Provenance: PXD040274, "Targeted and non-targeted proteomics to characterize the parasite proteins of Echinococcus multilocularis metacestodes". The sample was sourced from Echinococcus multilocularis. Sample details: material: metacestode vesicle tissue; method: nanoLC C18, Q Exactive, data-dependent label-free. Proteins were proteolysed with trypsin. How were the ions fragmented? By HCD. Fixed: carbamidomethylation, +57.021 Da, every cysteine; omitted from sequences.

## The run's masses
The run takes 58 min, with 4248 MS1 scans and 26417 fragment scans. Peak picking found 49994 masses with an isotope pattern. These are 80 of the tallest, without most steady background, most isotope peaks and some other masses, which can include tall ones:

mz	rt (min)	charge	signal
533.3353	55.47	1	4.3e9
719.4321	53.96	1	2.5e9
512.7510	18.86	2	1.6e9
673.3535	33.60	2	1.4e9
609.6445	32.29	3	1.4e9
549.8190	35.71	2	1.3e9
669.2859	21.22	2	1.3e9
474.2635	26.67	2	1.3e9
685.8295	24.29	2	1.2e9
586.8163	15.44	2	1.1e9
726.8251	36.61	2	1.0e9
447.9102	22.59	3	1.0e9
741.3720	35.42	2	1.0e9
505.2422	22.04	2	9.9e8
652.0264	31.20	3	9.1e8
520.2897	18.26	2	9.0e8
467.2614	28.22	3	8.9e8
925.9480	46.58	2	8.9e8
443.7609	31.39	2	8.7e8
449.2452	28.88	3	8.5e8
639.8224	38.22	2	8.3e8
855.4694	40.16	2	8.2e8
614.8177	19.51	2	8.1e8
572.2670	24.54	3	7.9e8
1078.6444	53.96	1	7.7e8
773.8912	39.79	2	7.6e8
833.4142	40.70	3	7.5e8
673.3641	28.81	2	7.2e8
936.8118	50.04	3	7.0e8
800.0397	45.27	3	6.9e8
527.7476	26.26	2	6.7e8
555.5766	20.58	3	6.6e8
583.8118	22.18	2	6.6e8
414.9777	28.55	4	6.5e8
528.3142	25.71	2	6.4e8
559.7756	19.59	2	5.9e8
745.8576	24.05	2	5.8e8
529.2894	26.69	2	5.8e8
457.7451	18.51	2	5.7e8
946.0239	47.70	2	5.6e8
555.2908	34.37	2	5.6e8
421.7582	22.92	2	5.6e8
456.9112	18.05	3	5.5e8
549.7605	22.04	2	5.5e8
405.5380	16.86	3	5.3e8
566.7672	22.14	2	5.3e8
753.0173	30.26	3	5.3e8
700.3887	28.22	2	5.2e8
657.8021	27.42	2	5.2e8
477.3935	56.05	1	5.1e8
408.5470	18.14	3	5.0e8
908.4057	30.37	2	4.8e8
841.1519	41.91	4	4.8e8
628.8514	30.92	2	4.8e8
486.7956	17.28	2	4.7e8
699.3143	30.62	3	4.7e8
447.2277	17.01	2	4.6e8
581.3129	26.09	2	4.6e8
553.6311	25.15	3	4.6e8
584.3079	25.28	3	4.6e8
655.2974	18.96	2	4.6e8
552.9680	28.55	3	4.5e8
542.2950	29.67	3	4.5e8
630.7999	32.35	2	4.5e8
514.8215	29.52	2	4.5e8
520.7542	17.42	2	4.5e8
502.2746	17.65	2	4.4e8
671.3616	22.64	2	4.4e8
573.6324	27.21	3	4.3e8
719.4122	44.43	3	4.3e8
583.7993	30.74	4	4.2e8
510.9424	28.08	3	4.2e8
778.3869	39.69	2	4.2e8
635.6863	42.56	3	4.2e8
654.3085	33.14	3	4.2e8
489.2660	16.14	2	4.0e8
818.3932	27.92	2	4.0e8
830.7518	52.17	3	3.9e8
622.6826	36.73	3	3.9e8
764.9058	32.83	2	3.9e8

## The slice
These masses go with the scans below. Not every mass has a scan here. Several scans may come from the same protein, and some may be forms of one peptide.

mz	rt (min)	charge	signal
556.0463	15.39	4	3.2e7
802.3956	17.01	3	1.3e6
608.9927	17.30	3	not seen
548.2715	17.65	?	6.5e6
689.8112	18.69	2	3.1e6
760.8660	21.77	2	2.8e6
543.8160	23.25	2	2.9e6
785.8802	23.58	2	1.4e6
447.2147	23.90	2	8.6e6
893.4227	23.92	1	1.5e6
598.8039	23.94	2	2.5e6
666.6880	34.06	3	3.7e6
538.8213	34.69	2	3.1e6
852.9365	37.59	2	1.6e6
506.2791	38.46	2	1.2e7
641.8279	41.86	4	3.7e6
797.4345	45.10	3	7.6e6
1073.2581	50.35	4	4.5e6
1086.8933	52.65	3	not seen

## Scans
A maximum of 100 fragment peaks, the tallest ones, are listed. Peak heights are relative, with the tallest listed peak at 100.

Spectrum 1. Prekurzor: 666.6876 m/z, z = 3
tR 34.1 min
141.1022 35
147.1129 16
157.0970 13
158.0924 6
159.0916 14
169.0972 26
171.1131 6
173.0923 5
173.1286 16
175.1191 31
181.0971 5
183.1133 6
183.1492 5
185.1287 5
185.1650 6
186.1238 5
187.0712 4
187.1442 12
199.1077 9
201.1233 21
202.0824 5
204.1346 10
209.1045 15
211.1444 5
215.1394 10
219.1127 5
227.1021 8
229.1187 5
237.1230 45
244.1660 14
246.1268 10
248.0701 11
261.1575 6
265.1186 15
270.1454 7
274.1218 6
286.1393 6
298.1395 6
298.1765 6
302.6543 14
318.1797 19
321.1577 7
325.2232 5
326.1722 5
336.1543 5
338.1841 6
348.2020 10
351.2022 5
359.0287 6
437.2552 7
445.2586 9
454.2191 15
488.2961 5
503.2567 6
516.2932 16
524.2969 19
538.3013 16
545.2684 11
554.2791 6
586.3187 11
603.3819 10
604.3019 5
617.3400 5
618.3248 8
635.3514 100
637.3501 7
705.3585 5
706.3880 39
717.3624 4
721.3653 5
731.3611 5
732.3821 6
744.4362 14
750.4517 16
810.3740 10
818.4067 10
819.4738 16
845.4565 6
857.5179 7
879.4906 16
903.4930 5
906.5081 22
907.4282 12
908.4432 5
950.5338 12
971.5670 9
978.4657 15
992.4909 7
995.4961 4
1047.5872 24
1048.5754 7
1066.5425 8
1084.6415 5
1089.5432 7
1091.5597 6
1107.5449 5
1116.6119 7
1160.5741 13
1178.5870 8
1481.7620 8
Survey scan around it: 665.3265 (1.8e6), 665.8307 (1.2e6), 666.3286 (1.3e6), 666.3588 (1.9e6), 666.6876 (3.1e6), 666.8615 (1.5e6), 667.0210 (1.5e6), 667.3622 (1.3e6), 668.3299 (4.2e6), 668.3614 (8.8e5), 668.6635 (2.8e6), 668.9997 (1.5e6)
Sequence: APPLHPYSDISLAPTVYR with an M+1 precursor - 0.99
Assigned peaks:
y1+	175.12
y2+	338.18
y3+	437.26
y4+	538.30
y5+	635.35
y5++	318.18
y6+	706.39
y7+	819.47
y8+	906.51
y13+	1481.76
b2+	169.10
b5+	516.29
b9+	978.47
b10+	1091.56
b11+	1178.59
y1-NH3+	158.09
y2-NH3+	321.16
y5-H2O+	617.34
y5-NH3+	618.32
y10-H2O+	1116.61
y13-H2O++	732.38
b6-H2O++	298.18
b11-H2O+	1160.57
a2+	141.10
a5+	488.30
int APT	270.15
int PLH	348.20
int PPLH	445.26

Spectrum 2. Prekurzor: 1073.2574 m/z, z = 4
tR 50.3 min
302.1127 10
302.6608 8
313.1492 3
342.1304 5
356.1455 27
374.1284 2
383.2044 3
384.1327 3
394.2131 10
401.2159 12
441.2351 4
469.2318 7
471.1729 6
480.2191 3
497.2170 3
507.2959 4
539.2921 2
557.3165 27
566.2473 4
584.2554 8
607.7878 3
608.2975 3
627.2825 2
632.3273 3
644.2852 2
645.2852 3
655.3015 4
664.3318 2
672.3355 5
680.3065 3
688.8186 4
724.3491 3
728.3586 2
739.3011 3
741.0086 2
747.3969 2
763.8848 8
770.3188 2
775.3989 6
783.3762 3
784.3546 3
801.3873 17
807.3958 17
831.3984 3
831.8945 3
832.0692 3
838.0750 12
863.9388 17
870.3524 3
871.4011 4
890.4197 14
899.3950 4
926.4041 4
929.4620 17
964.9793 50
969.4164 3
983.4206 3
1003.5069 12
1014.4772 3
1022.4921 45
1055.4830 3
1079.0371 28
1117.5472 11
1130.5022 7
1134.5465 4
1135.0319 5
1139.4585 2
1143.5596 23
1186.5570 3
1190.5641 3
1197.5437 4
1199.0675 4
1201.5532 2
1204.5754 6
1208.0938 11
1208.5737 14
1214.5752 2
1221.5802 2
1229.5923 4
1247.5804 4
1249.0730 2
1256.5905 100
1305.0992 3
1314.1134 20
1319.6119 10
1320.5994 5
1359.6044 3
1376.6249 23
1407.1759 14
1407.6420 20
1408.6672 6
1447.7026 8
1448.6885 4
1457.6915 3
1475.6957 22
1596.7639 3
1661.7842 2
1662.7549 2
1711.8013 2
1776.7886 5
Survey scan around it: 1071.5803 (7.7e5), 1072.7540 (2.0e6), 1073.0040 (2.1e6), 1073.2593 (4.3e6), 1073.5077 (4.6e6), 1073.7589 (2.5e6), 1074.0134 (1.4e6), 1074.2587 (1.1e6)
Sequence: VFFIMHDLNSDGVWDPEEIDAMLSAQIGQIDEDRPER with an M+2 precursor - 0.99
Assigned peaks:
y3+	401.22
y4+	557.32
y5+	672.34
y6+	801.39
y10+	1214.58
y10++	607.79
y11++	664.33
y12++	728.36
y13++	763.88
y14++	807.40
y15++	863.94
y16++	929.46
y17++	964.98
y18++	1022.49
y19++	1079.04
y20++	1143.56
y21++	1208.09
y22++	1256.59
y22+++	838.08
y23++	1314.11
y24++	1407.18
b3+	394.21
b4+	507.30
b6+	775.40
b7+	890.42
b8+	1003.51
b9+	1117.55
b10+	1204.58
b11+	1319.61
b12+	1376.62
b12++	688.82
b13+	1475.70
b14+	1661.78
b14++	831.40
b15+	1776.79
y3-H2O+	383.20
y6-H2O+	783.38
y6-NH3+	784.35
y7-NH3+	899.40
y10-NH3+	1197.54
y14-NH3+	1596.76
y20-H2O++	1134.55
y20-NH3++	1135.03
y21-H2O++	1199.07
y22-H2O++	1247.58
y23-H2O++	1305.10
y25-H2O++	1447.70
b10-H2O+	1186.56
b12-NH3+	1359.60
b12-NH3++	680.31
b13-H2O+	1457.69
a6+	747.40
int WD	302.11
int DPE	342.13
int PEE	356.15
int NSDG	374.13
int MHD	384.13
int PEEI	469.23
int DPEE	471.17
int HDLN	480.22
int IMHD	497.22
int PEEID	584.26
b14++ 13C	831.89

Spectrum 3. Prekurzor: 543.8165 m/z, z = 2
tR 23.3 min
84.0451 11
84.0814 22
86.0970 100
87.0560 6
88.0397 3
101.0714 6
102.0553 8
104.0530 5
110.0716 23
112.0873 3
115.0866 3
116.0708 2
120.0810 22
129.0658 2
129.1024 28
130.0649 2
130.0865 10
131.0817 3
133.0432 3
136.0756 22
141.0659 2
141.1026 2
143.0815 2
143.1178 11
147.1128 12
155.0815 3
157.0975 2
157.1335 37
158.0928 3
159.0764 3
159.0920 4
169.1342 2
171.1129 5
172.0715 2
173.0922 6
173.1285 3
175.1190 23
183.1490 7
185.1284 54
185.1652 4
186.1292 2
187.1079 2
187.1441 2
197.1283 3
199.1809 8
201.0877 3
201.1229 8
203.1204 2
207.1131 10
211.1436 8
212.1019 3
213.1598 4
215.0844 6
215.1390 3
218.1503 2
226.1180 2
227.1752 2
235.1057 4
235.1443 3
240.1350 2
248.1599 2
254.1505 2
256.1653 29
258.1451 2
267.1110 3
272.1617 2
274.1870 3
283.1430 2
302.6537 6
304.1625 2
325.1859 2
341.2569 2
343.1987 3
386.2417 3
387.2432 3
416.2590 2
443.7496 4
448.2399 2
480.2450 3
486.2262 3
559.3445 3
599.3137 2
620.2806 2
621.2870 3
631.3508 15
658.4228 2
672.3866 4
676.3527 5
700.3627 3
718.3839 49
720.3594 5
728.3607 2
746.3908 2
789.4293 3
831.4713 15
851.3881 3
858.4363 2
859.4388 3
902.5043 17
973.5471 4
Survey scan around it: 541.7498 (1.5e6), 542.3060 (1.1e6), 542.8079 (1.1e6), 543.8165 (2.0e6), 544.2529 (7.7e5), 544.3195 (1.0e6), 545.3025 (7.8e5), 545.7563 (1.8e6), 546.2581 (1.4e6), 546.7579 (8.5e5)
Sequence: LAALSSGNVVR - 0.99
Assigned peaks:
y1+	175.12
y2+	274.19
y6+	631.35
y7+	718.38
y8+	831.47
y9+	902.50
y10+	973.55
b2+	185.13
b3+	256.17
y1-NH3+	158.09
a2+	157.13
int AA-CO	115.09
int AA	143.08
int GN	172.07
int LS-CO	173.13
int LS	201.12
int ALS-H2O	254.15
int ALS	272.16
int AALS	343.20
L/I immonium	86.10
N immonium	87.06
R-NH3 immonium	112.09

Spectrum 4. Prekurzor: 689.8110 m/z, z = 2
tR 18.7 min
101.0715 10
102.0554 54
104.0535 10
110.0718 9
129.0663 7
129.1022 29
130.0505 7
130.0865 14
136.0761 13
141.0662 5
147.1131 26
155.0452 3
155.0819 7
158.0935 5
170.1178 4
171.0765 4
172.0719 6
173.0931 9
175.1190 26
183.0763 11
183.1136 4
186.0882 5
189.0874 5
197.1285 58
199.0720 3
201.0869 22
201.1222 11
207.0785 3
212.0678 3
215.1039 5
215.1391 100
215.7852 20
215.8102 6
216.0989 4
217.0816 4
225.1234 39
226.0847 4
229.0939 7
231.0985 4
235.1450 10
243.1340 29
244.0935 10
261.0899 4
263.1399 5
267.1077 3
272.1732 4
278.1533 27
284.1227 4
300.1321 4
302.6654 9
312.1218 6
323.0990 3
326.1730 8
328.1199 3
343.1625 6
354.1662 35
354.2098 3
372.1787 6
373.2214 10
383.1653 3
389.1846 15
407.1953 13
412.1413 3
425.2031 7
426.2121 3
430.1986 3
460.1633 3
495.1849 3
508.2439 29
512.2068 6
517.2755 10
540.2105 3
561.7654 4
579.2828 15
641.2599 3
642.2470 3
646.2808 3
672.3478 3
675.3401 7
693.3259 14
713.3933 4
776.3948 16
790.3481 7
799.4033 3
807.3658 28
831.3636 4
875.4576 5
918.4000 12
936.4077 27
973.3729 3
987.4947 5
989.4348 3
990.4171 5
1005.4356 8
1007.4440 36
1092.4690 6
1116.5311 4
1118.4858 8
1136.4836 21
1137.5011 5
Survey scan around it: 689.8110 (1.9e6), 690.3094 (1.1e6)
Sequence: ELEAENNATEMK - 0.99
Assigned peaks:
y1+	147.11
y2+	278.15
y3+	407.20
y4+	508.24
y5+	579.28
y6+	693.33
y7+	807.37
y8+	936.41
y9+	1007.44
y10+	1136.48
b2+	243.13
b3+	372.18
y1-H2O+	129.10
y1-NH3+	130.09
y3-H2O+	389.18
y7-NH3+	790.35
y8-H2O+	918.40
y9-H2O+	989.43
y9-NH3+	990.42
y10-H2O+	1118.49
b2-H2O+	225.12
b3-H2O+	354.17
b4-H2O+	425.20
a1+	102.06
a2+	215.14
int AT-H2O	155.08
int NA-CO	158.09
int AT	173.09
int EA-H2O	183.08
int NA	186.09
int EA	201.09
int EN-CO	216.10
int NN	229.09
int TE	231.10
int EN	244.09
int EM	261.09
int NNA	300.13
M immonium	104.05

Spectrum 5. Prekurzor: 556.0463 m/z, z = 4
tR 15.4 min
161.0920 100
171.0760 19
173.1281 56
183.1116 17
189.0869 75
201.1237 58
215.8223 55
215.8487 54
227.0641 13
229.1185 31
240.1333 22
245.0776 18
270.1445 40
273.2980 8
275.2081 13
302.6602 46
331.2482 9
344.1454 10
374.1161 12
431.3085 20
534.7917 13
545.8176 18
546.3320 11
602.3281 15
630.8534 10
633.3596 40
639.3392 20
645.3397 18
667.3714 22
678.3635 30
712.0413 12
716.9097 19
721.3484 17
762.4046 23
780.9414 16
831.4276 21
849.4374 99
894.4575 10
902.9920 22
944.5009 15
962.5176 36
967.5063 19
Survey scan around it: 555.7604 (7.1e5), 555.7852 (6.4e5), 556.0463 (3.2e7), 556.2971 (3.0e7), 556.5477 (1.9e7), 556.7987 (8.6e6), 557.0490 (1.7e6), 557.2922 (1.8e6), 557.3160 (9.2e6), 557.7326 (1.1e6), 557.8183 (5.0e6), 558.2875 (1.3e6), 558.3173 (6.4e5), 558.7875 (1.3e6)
Sequence: no confident match

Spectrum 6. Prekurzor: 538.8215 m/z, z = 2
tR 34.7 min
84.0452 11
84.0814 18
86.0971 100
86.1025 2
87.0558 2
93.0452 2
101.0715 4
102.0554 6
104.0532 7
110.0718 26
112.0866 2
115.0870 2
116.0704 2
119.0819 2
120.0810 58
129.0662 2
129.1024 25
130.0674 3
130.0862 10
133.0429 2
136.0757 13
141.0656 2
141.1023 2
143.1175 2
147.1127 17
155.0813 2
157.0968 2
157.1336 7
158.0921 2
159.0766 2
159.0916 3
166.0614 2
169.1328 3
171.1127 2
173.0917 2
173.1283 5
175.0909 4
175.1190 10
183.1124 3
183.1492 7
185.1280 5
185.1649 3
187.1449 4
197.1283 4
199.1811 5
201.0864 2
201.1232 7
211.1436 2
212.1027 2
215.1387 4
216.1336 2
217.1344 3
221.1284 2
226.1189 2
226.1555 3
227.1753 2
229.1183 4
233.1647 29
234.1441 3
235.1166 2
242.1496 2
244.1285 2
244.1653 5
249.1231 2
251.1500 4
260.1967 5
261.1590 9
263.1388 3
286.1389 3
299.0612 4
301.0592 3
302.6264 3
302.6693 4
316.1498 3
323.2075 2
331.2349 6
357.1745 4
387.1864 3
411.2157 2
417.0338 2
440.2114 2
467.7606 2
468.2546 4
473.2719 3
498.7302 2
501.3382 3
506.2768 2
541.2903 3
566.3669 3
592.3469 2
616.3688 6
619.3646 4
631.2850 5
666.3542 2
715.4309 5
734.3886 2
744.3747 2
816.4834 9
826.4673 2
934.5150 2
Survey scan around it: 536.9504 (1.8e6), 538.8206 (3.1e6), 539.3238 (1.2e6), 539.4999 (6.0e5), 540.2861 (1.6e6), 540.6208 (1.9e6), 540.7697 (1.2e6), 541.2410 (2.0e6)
Sequence: LFTVDAVALK - 0.99
Assigned peaks:
y1+	147.11
y2+	260.20
y3+	331.23
y5+	501.34
y6+	616.37
y7+	715.43
y8+	816.48
b2+	261.16
y1-H2O+	129.10
y1-NH3+	130.09
y9-H2O++	473.27
a2+	233.16
int AV-CO	143.12
int AL-CO	157.13
int AV	171.11
int TV-CO	173.13
int TV-H2O	183.11
int AL	185.13
int TV	201.12
int FT-CO	221.13
int AVA	242.15
int FT	249.12
int VDA	286.14
int TVD	316.15
int DAVA	357.17
int TVDA	387.19
K-NH3 immonium	84.08
L/I immonium	86.10
F immonium	120.08

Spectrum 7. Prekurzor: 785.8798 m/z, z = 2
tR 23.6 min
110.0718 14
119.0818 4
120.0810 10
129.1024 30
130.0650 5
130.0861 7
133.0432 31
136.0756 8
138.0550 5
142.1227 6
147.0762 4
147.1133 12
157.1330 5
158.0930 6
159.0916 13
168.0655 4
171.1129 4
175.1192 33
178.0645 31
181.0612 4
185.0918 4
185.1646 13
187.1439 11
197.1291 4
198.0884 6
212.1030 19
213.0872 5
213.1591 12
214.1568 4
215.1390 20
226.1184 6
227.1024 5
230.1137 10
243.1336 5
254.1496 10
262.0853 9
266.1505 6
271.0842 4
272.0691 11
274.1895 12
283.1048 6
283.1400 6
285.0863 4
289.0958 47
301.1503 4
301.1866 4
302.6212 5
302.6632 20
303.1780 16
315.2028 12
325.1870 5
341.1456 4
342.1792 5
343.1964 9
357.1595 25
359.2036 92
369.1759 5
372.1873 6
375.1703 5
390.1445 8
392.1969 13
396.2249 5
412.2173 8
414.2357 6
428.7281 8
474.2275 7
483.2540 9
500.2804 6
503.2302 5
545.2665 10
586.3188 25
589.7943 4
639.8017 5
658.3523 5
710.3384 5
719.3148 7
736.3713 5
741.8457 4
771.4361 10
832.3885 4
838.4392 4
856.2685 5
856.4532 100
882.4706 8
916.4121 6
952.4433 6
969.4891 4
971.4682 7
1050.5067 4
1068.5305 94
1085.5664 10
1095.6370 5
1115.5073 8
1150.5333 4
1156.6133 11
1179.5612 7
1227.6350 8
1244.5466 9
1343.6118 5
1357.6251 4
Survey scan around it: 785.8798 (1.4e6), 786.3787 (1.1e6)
Sequence: LTCQPDPTLADPSR - 0.99
Assigned peaks:
y1+	175.12
y3+	359.20
y4+	474.23
y5+	545.27
y6+	658.35
y8+	856.45
y8++	428.73
y9+	971.47
y10+	1068.53
b2+	215.14
b3+	375.17
b4+	503.23
y1-NH3+	158.09
y3-NH3+	342.18
y8-H2O+	838.44
y11-NH3+	1179.56
y11-H2O++	589.79
b2-H2O+	197.13
b3-H2O+	357.16
a2+	187.14
int QPD	341.15
int TCQ	390.14
C(cam) immonium	133.04

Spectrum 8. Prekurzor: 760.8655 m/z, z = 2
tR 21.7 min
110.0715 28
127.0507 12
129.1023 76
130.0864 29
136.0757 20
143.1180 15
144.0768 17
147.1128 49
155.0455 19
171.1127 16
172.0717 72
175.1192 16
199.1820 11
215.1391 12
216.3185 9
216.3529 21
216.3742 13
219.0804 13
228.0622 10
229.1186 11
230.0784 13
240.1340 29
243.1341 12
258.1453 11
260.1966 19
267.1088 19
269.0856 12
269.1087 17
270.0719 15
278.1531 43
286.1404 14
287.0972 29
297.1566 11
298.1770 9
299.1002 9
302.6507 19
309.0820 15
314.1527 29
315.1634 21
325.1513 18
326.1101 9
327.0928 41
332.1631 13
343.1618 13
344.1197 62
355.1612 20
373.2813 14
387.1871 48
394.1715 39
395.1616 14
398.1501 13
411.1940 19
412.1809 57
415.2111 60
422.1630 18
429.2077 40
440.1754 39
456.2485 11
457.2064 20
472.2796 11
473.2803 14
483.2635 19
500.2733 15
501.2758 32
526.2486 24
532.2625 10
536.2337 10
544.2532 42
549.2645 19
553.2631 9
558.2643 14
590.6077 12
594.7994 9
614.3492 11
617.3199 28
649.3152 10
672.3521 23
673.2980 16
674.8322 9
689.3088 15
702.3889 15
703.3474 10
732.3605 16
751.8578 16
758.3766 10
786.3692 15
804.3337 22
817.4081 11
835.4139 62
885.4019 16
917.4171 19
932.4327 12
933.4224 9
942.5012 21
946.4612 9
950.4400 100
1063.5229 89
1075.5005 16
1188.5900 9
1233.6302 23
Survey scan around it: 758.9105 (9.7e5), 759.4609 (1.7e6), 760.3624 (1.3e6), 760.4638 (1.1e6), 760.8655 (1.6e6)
Sequence: NGDGLIDYKEHMK with an M+1 precursor - 0.99
Assigned peaks:
y1+	147.11
y2+	278.15
y3+	415.21
y4+	544.25
y5+	672.35
y6+	835.41
y7+	950.44
y8+	1063.52
y8++	532.26
y10+	1233.63
y10++	617.32
y11++	674.83
y12++	703.35
b2+	172.07
b3+	287.10
b4+	344.12
b5+	457.21
b10++	553.26
y1-H2O+	129.10
y1-NH3+	130.09
y4-H2O+	526.25
y6-H2O+	817.41
y7-H2O+	932.43
y7-NH3+	933.42
b2-NH3+	155.05
b3-H2O+	269.09
b3-NH3+	270.07
b4-H2O+	326.11
b4-NH3+	327.09
b5-NH3+	440.18
a2+	144.08
a5+	429.21
parent-NH3++	751.86
int GL-CO	143.12
int GL	171.11
int ID	229.12
int GDG	230.08
int KE-H2O	240.13
int KE	258.15
int EH	267.11
int HM	269.11
int DGL	286.14
int GDGL	343.16
int EHM	398.15
int DYKE	536.23
int YKEH	558.26
H immonium	110.07
Y immonium	136.08

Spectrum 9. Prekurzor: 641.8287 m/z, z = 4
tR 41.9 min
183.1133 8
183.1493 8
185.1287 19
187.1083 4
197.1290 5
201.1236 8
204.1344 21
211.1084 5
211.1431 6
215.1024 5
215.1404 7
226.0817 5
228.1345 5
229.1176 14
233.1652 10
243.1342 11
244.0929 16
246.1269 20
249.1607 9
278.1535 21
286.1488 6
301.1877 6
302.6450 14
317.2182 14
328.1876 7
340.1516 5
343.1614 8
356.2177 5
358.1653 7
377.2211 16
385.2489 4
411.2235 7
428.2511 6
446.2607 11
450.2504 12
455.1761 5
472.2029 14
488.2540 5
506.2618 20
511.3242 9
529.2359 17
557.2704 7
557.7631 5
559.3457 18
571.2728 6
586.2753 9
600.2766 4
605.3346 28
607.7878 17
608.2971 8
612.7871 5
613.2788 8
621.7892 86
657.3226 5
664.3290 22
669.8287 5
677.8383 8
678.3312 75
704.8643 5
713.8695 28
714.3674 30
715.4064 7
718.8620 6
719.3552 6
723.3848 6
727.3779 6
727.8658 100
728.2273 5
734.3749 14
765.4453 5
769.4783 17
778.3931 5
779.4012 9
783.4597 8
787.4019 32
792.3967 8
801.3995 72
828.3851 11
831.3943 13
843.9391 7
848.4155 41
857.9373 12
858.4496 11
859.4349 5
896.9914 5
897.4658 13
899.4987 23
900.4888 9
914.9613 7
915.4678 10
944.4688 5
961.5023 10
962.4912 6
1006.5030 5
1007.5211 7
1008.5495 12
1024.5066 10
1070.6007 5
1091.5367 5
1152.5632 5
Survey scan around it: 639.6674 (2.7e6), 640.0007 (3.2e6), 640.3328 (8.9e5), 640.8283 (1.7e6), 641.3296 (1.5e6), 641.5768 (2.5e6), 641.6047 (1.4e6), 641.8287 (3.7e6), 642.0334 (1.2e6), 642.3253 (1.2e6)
Sequence: ERQDAIDREEIVFLNEVEVMK with an M+2 precursor - 0.99
Assigned peaks:
y2+	278.15
y3+	377.22
y4+	506.26
y5+	605.33
y6+	734.37
y7+	848.42
y8+	961.50
b2+	286.15
b4+	529.24
b5+	600.28
b7+	828.39
b9++	557.27
b10++	621.79
b11++	678.33
b12++	727.87
b13++	801.40
b14++	857.94
b15++	914.96
y4-H2O+	488.25
y7-NH3+	831.39
y8-NH3+	944.47
y9-NH3+	1091.54
b10-H2O++	612.79
b10-NH3++	613.28
b12-H2O++	718.86
b12-NH3++	719.36
b13-H2O++	792.40
int AI	185.13
int ID-CO	201.12
int EI-CO	215.14
int LN	228.13
int ID	229.12
int EI	243.13
int QD	244.09
int VEV	328.19
int NEV	343.16
int NEVE	472.20
b15++ 13C	915.47

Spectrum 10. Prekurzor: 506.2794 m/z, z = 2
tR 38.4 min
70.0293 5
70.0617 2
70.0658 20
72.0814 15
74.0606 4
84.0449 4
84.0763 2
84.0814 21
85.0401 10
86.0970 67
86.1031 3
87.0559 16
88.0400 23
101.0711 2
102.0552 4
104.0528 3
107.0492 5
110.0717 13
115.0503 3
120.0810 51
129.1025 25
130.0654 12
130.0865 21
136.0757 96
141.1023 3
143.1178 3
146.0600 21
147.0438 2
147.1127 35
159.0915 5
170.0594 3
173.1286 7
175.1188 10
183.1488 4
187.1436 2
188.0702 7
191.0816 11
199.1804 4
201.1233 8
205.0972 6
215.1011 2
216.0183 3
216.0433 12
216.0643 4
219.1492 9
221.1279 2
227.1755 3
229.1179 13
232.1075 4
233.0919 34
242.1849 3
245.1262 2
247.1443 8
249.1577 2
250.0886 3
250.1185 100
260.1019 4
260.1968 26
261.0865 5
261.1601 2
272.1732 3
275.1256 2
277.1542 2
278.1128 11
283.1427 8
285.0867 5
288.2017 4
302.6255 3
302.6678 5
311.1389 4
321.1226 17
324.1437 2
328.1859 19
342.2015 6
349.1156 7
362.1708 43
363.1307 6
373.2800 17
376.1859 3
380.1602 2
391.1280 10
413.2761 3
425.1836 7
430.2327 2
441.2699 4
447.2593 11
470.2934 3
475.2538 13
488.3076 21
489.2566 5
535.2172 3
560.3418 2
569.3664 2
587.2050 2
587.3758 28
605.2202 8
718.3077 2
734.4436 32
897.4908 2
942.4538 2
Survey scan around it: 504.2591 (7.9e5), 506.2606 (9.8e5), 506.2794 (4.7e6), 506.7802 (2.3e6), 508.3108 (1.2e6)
Sequence: NYFVDLLK - 0.99
Assigned peaks:
y1+	147.11
y2+	260.20
y3+	373.28
y4+	488.31
y5+	587.38
y6+	734.44
b2+	278.11
b3+	425.18
y1-H2O+	129.10
y1-NH3+	130.09
y2-H2O+	242.18
y4-H2O+	470.29
y5-H2O+	569.37
b2-H2O+	260.10
b2-NH3+	261.09
a1+	87.06
a2+	250.12
int LL-CO	199.18
int DL-CO	201.12
int VD	215.10
int FV-CO	219.15
int LL	227.18
int DL	229.12
int FV	247.14
int YF-CO	283.14
int YF	311.14
int VDL	328.19
int DLL	342.20
int FVD	362.17
int VDLL	441.27
int FVDL	475.25
V immonium	72.08
K-NH3 immonium	84.08
L/I immonium	86.10
D immonium	88.04
F immonium	120.08
Y immonium	136.08

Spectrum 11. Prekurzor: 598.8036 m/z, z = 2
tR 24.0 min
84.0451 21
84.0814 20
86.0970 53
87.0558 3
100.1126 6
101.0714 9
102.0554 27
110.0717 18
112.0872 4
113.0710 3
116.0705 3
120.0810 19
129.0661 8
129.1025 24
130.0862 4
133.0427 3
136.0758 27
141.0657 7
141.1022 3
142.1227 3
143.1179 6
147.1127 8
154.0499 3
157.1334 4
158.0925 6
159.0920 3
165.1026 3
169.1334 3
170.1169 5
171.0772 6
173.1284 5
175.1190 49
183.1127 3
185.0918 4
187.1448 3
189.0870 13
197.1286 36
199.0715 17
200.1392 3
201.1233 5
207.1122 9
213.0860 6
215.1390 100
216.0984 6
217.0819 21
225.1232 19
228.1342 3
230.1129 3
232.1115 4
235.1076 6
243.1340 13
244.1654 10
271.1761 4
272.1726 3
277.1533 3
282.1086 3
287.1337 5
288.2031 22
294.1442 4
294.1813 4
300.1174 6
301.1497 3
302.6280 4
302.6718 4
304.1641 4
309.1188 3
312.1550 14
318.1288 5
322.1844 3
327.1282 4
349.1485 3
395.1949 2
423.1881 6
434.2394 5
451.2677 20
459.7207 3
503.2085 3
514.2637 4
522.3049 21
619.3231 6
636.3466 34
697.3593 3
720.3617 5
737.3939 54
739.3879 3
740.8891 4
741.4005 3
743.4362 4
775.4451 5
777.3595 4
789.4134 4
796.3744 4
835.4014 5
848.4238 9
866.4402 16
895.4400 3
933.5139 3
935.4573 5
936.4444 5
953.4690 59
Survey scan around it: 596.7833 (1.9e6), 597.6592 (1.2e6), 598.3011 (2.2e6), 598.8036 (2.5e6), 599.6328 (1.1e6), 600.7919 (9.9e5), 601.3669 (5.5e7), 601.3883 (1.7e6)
Sequence: ELSETNAYLR with an M+1 precursor - 0.99
Assigned peaks:
y1+	175.12
y2+	288.20
y3+	451.27
y4+	522.30
y5+	636.35
y6+	737.39
y7+	866.44
y8+	953.47
b2+	243.13
y1-NH3+	158.09
y2-NH3+	271.18
y3-NH3+	434.24
y5-NH3+	619.32
y6-NH3+	720.36
y7-H2O+	848.42
y8-H2O+	935.46
y8-NH3+	936.44
b2-H2O+	225.12
b3-H2O+	312.16
a1+	102.06
a2+	215.14
int LS-CO	173.13
int LS-H2O	183.11
int SE-CO	189.09
int SE-H2O	199.07
int LS	201.12
int AY-CO	207.11
int TN	216.10
int SE	217.08
int AY	235.11
int YL	277.15
int TNA	287.13
int SET-H2O	300.12
int SET	318.13
int NAY	349.15
E-H2O immonium	84.05
L/I immonium	86.10
N immonium	87.06
R-NH3 immonium	112.09
Y immonium	136.08

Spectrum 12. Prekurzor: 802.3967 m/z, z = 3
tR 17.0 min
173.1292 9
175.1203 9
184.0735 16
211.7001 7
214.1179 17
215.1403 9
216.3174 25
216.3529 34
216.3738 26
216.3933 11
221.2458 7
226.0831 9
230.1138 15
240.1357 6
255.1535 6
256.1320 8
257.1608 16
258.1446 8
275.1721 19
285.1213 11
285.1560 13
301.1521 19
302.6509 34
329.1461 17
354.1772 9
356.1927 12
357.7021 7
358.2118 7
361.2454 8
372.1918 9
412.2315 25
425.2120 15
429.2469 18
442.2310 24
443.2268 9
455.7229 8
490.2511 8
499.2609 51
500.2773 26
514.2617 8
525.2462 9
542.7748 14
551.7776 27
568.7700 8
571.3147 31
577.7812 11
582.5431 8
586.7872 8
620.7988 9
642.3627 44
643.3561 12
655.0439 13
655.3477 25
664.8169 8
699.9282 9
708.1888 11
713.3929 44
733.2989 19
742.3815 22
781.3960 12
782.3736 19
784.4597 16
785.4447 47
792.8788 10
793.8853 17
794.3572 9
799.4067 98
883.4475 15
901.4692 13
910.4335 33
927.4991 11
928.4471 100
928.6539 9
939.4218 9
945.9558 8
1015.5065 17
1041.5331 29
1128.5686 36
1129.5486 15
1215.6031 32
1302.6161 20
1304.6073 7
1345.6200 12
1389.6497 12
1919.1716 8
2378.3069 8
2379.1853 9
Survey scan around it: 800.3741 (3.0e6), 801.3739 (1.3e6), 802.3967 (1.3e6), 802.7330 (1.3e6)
Sequence: KSAAAAAAASTNSSSSIEGSGVSHQK with an M+1 precursor - 0.99
Assigned peaks:
y2+	275.17
y3+	412.23
y4+	499.26
y6+	655.35
y7+	742.38
y8+	799.41
y9+	928.45
y10+	1041.53
y11+	1128.57
y12+	1215.60
y13+	1302.62
y14+	1389.65
b4+	358.21
b5+	429.25
b6+	500.28
b7+	571.31
b8+	642.36
b9+	713.39
b11+	901.47
b12+	1015.51
b13++	551.78
b25++	1129.55
y2-H2O+	257.16
y2-NH3+	258.14
y8-H2O+	781.40
y8-NH3+	782.37
y9-H2O+	910.43
y9-H2O++	455.72
y16-H2O++	793.89
y16-NH3++	794.36
b11-H2O+	883.45
b11-H2O++	442.23
b13-H2O++	542.77
b14-NH3++	586.79
b16-H2O+	1345.62
int AAA	214.12
int SAA	230.11
int AAAA	285.16
int SAAA	301.15

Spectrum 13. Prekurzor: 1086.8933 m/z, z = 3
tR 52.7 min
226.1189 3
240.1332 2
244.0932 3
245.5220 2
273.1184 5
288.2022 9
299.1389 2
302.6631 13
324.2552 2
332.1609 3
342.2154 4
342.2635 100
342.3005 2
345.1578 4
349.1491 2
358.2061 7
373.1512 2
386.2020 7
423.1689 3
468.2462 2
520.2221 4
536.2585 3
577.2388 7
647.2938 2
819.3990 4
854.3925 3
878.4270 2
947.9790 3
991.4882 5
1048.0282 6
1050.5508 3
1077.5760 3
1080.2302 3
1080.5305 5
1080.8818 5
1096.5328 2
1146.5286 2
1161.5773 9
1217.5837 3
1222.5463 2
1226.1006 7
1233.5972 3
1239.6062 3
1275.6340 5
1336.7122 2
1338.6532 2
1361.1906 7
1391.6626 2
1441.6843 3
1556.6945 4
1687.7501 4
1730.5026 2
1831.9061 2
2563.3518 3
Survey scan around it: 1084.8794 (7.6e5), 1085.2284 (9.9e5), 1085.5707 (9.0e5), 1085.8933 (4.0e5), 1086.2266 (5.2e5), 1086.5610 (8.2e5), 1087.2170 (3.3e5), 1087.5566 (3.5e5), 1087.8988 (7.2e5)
Sequence: no peptide assigned

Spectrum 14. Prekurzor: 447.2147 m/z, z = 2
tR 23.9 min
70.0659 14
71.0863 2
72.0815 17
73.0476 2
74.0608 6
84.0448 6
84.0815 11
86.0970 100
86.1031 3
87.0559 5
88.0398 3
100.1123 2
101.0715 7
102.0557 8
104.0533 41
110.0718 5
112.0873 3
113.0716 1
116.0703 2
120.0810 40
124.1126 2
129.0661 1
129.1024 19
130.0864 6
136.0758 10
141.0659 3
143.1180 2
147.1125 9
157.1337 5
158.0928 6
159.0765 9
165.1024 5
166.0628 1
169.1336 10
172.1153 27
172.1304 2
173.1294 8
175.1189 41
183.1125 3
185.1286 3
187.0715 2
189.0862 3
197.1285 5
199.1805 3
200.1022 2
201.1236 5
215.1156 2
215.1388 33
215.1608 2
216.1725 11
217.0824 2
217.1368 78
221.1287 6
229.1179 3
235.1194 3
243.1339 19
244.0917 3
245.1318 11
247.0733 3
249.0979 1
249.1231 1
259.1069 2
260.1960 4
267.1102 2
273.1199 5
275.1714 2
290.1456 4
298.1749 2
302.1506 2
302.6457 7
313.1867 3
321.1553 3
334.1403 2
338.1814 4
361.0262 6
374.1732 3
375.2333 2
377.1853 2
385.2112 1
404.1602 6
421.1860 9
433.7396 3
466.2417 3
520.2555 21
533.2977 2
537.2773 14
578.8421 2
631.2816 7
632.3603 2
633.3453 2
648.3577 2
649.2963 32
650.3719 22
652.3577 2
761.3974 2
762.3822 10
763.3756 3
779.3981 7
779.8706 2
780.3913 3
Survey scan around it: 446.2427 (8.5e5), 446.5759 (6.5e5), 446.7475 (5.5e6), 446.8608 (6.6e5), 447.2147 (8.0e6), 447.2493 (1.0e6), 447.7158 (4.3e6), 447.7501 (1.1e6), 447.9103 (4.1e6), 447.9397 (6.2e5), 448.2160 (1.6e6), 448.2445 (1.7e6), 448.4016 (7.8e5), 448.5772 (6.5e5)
Sequence: MLEVMDR - 0.99
Assigned peaks:
y1+	175.12
y2+	290.15
y3+	421.19
y4+	520.26
y5+	649.30
y6+	762.38
b2+	245.13
b3+	374.17
y1-NH3+	158.09
y2-NH3+	273.12
y3-NH3+	404.16
y5-H2O+	631.28
a2+	217.14
int EV-CO	201.12
int LE-CO	215.14
int EV	229.12
int LE	243.13
int MD	247.07
V immonium	72.08
E-H2O immonium	84.04
L/I immonium	86.10
D immonium	88.04
E immonium	102.06
M immonium	104.05
R-NH3 immonium	112.09

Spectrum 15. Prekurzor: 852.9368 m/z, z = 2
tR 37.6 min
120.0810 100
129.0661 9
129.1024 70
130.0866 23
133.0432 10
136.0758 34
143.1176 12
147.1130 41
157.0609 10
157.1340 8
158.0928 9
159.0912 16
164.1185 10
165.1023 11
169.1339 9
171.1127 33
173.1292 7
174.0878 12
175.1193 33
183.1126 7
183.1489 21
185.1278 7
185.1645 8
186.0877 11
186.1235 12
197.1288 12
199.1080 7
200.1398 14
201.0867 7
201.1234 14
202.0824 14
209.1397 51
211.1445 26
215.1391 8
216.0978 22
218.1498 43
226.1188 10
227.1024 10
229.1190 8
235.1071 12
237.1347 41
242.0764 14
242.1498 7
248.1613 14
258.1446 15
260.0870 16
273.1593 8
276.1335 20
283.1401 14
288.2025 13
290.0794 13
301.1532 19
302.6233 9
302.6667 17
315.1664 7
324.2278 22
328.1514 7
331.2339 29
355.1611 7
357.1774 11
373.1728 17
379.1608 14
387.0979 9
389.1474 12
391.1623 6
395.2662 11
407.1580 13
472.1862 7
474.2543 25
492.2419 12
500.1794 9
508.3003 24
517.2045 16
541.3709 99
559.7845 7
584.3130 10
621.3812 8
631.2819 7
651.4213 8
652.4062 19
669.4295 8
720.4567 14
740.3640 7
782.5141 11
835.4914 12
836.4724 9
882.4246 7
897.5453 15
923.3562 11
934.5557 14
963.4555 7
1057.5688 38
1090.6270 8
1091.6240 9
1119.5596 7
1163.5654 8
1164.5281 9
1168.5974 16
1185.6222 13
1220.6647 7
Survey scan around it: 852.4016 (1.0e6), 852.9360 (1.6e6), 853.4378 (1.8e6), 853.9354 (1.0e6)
Sequence: IGSDFQCDIQPLLAK - 0.99
Assigned peaks:
y1+	147.11
y2+	218.15
y3+	331.23
y5+	541.37
y6+	669.43
y7+	782.51
y8+	897.55
y9+	1057.57
y10+	1185.62
b2+	171.11
b3+	258.14
b4+	373.17
b8+	923.36
y1-H2O+	129.10
y1-NH3+	130.09
y2-H2O+	200.14
y2-NH3+	201.12
y6-NH3+	652.41
y10-NH3+	1168.60
y10-H2O++	584.31
b4-H2O+	355.16
a2+	143.12
int GSD-H2O	242.08
int GSD	260.09
int PLL	324.23
int DIQ	357.18
int CDI	389.15
int DFQ	391.16
int PLLA	395.27
int GSDF	407.16
int QCDI	517.20
F immonium	120.08
C(cam) immonium	133.04

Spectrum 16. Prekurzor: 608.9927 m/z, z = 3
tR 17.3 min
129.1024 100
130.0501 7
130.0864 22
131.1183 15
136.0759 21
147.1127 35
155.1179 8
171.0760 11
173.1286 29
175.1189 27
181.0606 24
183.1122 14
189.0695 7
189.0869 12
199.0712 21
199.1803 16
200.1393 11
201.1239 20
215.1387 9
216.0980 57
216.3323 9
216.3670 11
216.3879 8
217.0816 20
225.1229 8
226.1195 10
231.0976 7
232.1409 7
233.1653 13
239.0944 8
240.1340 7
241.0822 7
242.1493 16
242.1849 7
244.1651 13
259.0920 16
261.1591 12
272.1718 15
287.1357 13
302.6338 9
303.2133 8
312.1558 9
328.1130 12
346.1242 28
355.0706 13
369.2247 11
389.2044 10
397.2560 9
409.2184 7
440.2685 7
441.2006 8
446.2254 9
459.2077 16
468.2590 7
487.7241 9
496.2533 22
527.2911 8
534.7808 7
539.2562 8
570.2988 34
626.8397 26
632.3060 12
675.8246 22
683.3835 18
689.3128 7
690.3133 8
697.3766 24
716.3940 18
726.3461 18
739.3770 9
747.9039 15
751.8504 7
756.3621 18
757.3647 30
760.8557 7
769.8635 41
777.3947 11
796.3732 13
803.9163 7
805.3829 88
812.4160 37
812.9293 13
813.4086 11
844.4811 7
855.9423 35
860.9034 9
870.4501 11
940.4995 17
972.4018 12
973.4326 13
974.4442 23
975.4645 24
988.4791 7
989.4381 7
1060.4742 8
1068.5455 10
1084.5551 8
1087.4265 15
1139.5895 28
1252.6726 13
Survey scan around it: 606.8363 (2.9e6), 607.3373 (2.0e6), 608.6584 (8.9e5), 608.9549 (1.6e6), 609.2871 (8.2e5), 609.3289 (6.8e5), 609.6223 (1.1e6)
Sequence: LSEEIIAQKDEQHRK with an M+1 precursor - 0.99
Assigned peaks:
y1+	147.11
y2+	303.21
y3+	440.27
y5+	697.38
y7+	940.50
y8+	1068.55
y8++	534.78
y9+	1139.59
y9++	570.30
y10+	1252.67
y10++	626.84
y11++	683.38
y12++	747.90
y14++	855.94
b2+	201.12
b4+	459.21
y1-H2O+	129.10
y1-NH3+	130.09
y13-NH3++	803.92
b2-H2O+	183.11
b3-H2O+	312.16
b4-H2O+	441.20
a2+	173.13
int SEE-H2O	328.11
int SEE	346.12

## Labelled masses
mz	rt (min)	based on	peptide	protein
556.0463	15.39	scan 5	unassigned	-
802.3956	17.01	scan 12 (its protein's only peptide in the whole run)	KSAAAAAAASTNSSSSIEGSGVSHQK with an M+1 precursor	Metastasis associated protein MTA1 (A0A068Y0R3) (rests on one peptide)
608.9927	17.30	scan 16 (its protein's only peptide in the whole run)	LSEEIIAQKDEQHRK with an M+1 precursor	Muscle myosin heavy chain (A0A087W1Y6) (rests on one peptide)
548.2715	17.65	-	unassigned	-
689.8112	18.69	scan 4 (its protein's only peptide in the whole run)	ELEAENNATEMK	Muscle myosin heavy chain (A0A087W1Y6) (rests on one peptide)
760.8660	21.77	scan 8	NGDGLIDYKEHMK with an M+1 precursor	EF hand domain containing protein (A0A068YIU7)
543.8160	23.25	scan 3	LAALSSGNVVR	Presequence protease, mitochondrial (A0A068Y645)
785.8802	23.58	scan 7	LTCQPDPTLADPSR	Presequence protease, mitochondrial (A0A068Y645)
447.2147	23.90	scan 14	MLEVMDR	EF hand domain containing protein (A0A068YIU7)
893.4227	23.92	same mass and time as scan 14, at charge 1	MLEVMDR	EF hand domain containing protein (A0A068YIU7)
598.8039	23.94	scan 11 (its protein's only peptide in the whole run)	ELSETNAYLR with an M+1 precursor	Muscle myosin heavy chain (A0A087W1Y6) (rests on one peptide)
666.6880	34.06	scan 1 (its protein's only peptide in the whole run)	APPLHPYSDISLAPTVYR with an M+1 precursor	Metastasis associated protein MTA1 (A0A068Y0R3) (rests on one peptide)
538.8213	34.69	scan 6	LFTVDAVALK	Presequence protease, mitochondrial (A0A068Y645)
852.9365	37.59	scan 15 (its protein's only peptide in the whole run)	IGSDFQCDIQPLLAK	Metastasis associated protein MTA1 (A0A068Y0R3) (rests on one peptide)
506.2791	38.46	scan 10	NYFVDLLK	EF hand domain containing protein (A0A068YIU7)
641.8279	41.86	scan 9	ERQDAIDREEIVFLNEVEVMK with an M+2 precursor	EF hand domain containing protein (A0A068YIU7)
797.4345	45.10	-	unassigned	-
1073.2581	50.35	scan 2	VFFIMHDLNSDGVWDPEEIDAMLSAQIGQIDEDRPER with an M+2 precursor	EF hand domain containing protein (A0A068YIU7)
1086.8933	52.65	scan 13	unassigned	-

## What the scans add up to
- Scans 1, 12 and 15: 3 peptides of Metastasis associated protein MTA1 (EmuJ_000381900, A0A068Y0R3). These scans cover residues 203-217 and 477-520 of its 788 residues.
- Scans 2, 8, 9, 10 and 14: 5 peptides of EF hand domain containing protein (EmuJ_001096100, A0A068YIU7). These scans cover residues 647-654, 697-717, 780-816 and 828-847 of its 899 residues.
- Scans 3, 6 and 7: 3 peptides of Presequence protease, mitochondrial (EmuJ_000503400, A0A068Y645). These scans cover residues 5-15, 278-291 and 952-961 of its 1010 residues.
- Scans 4, 11 and 16: 3 peptides of Muscle myosin heavy chain (EmuJ_000235050, A0A087W1Y6). These scans cover residues 138-152, 229-240 and 556-565 of its 877 residues.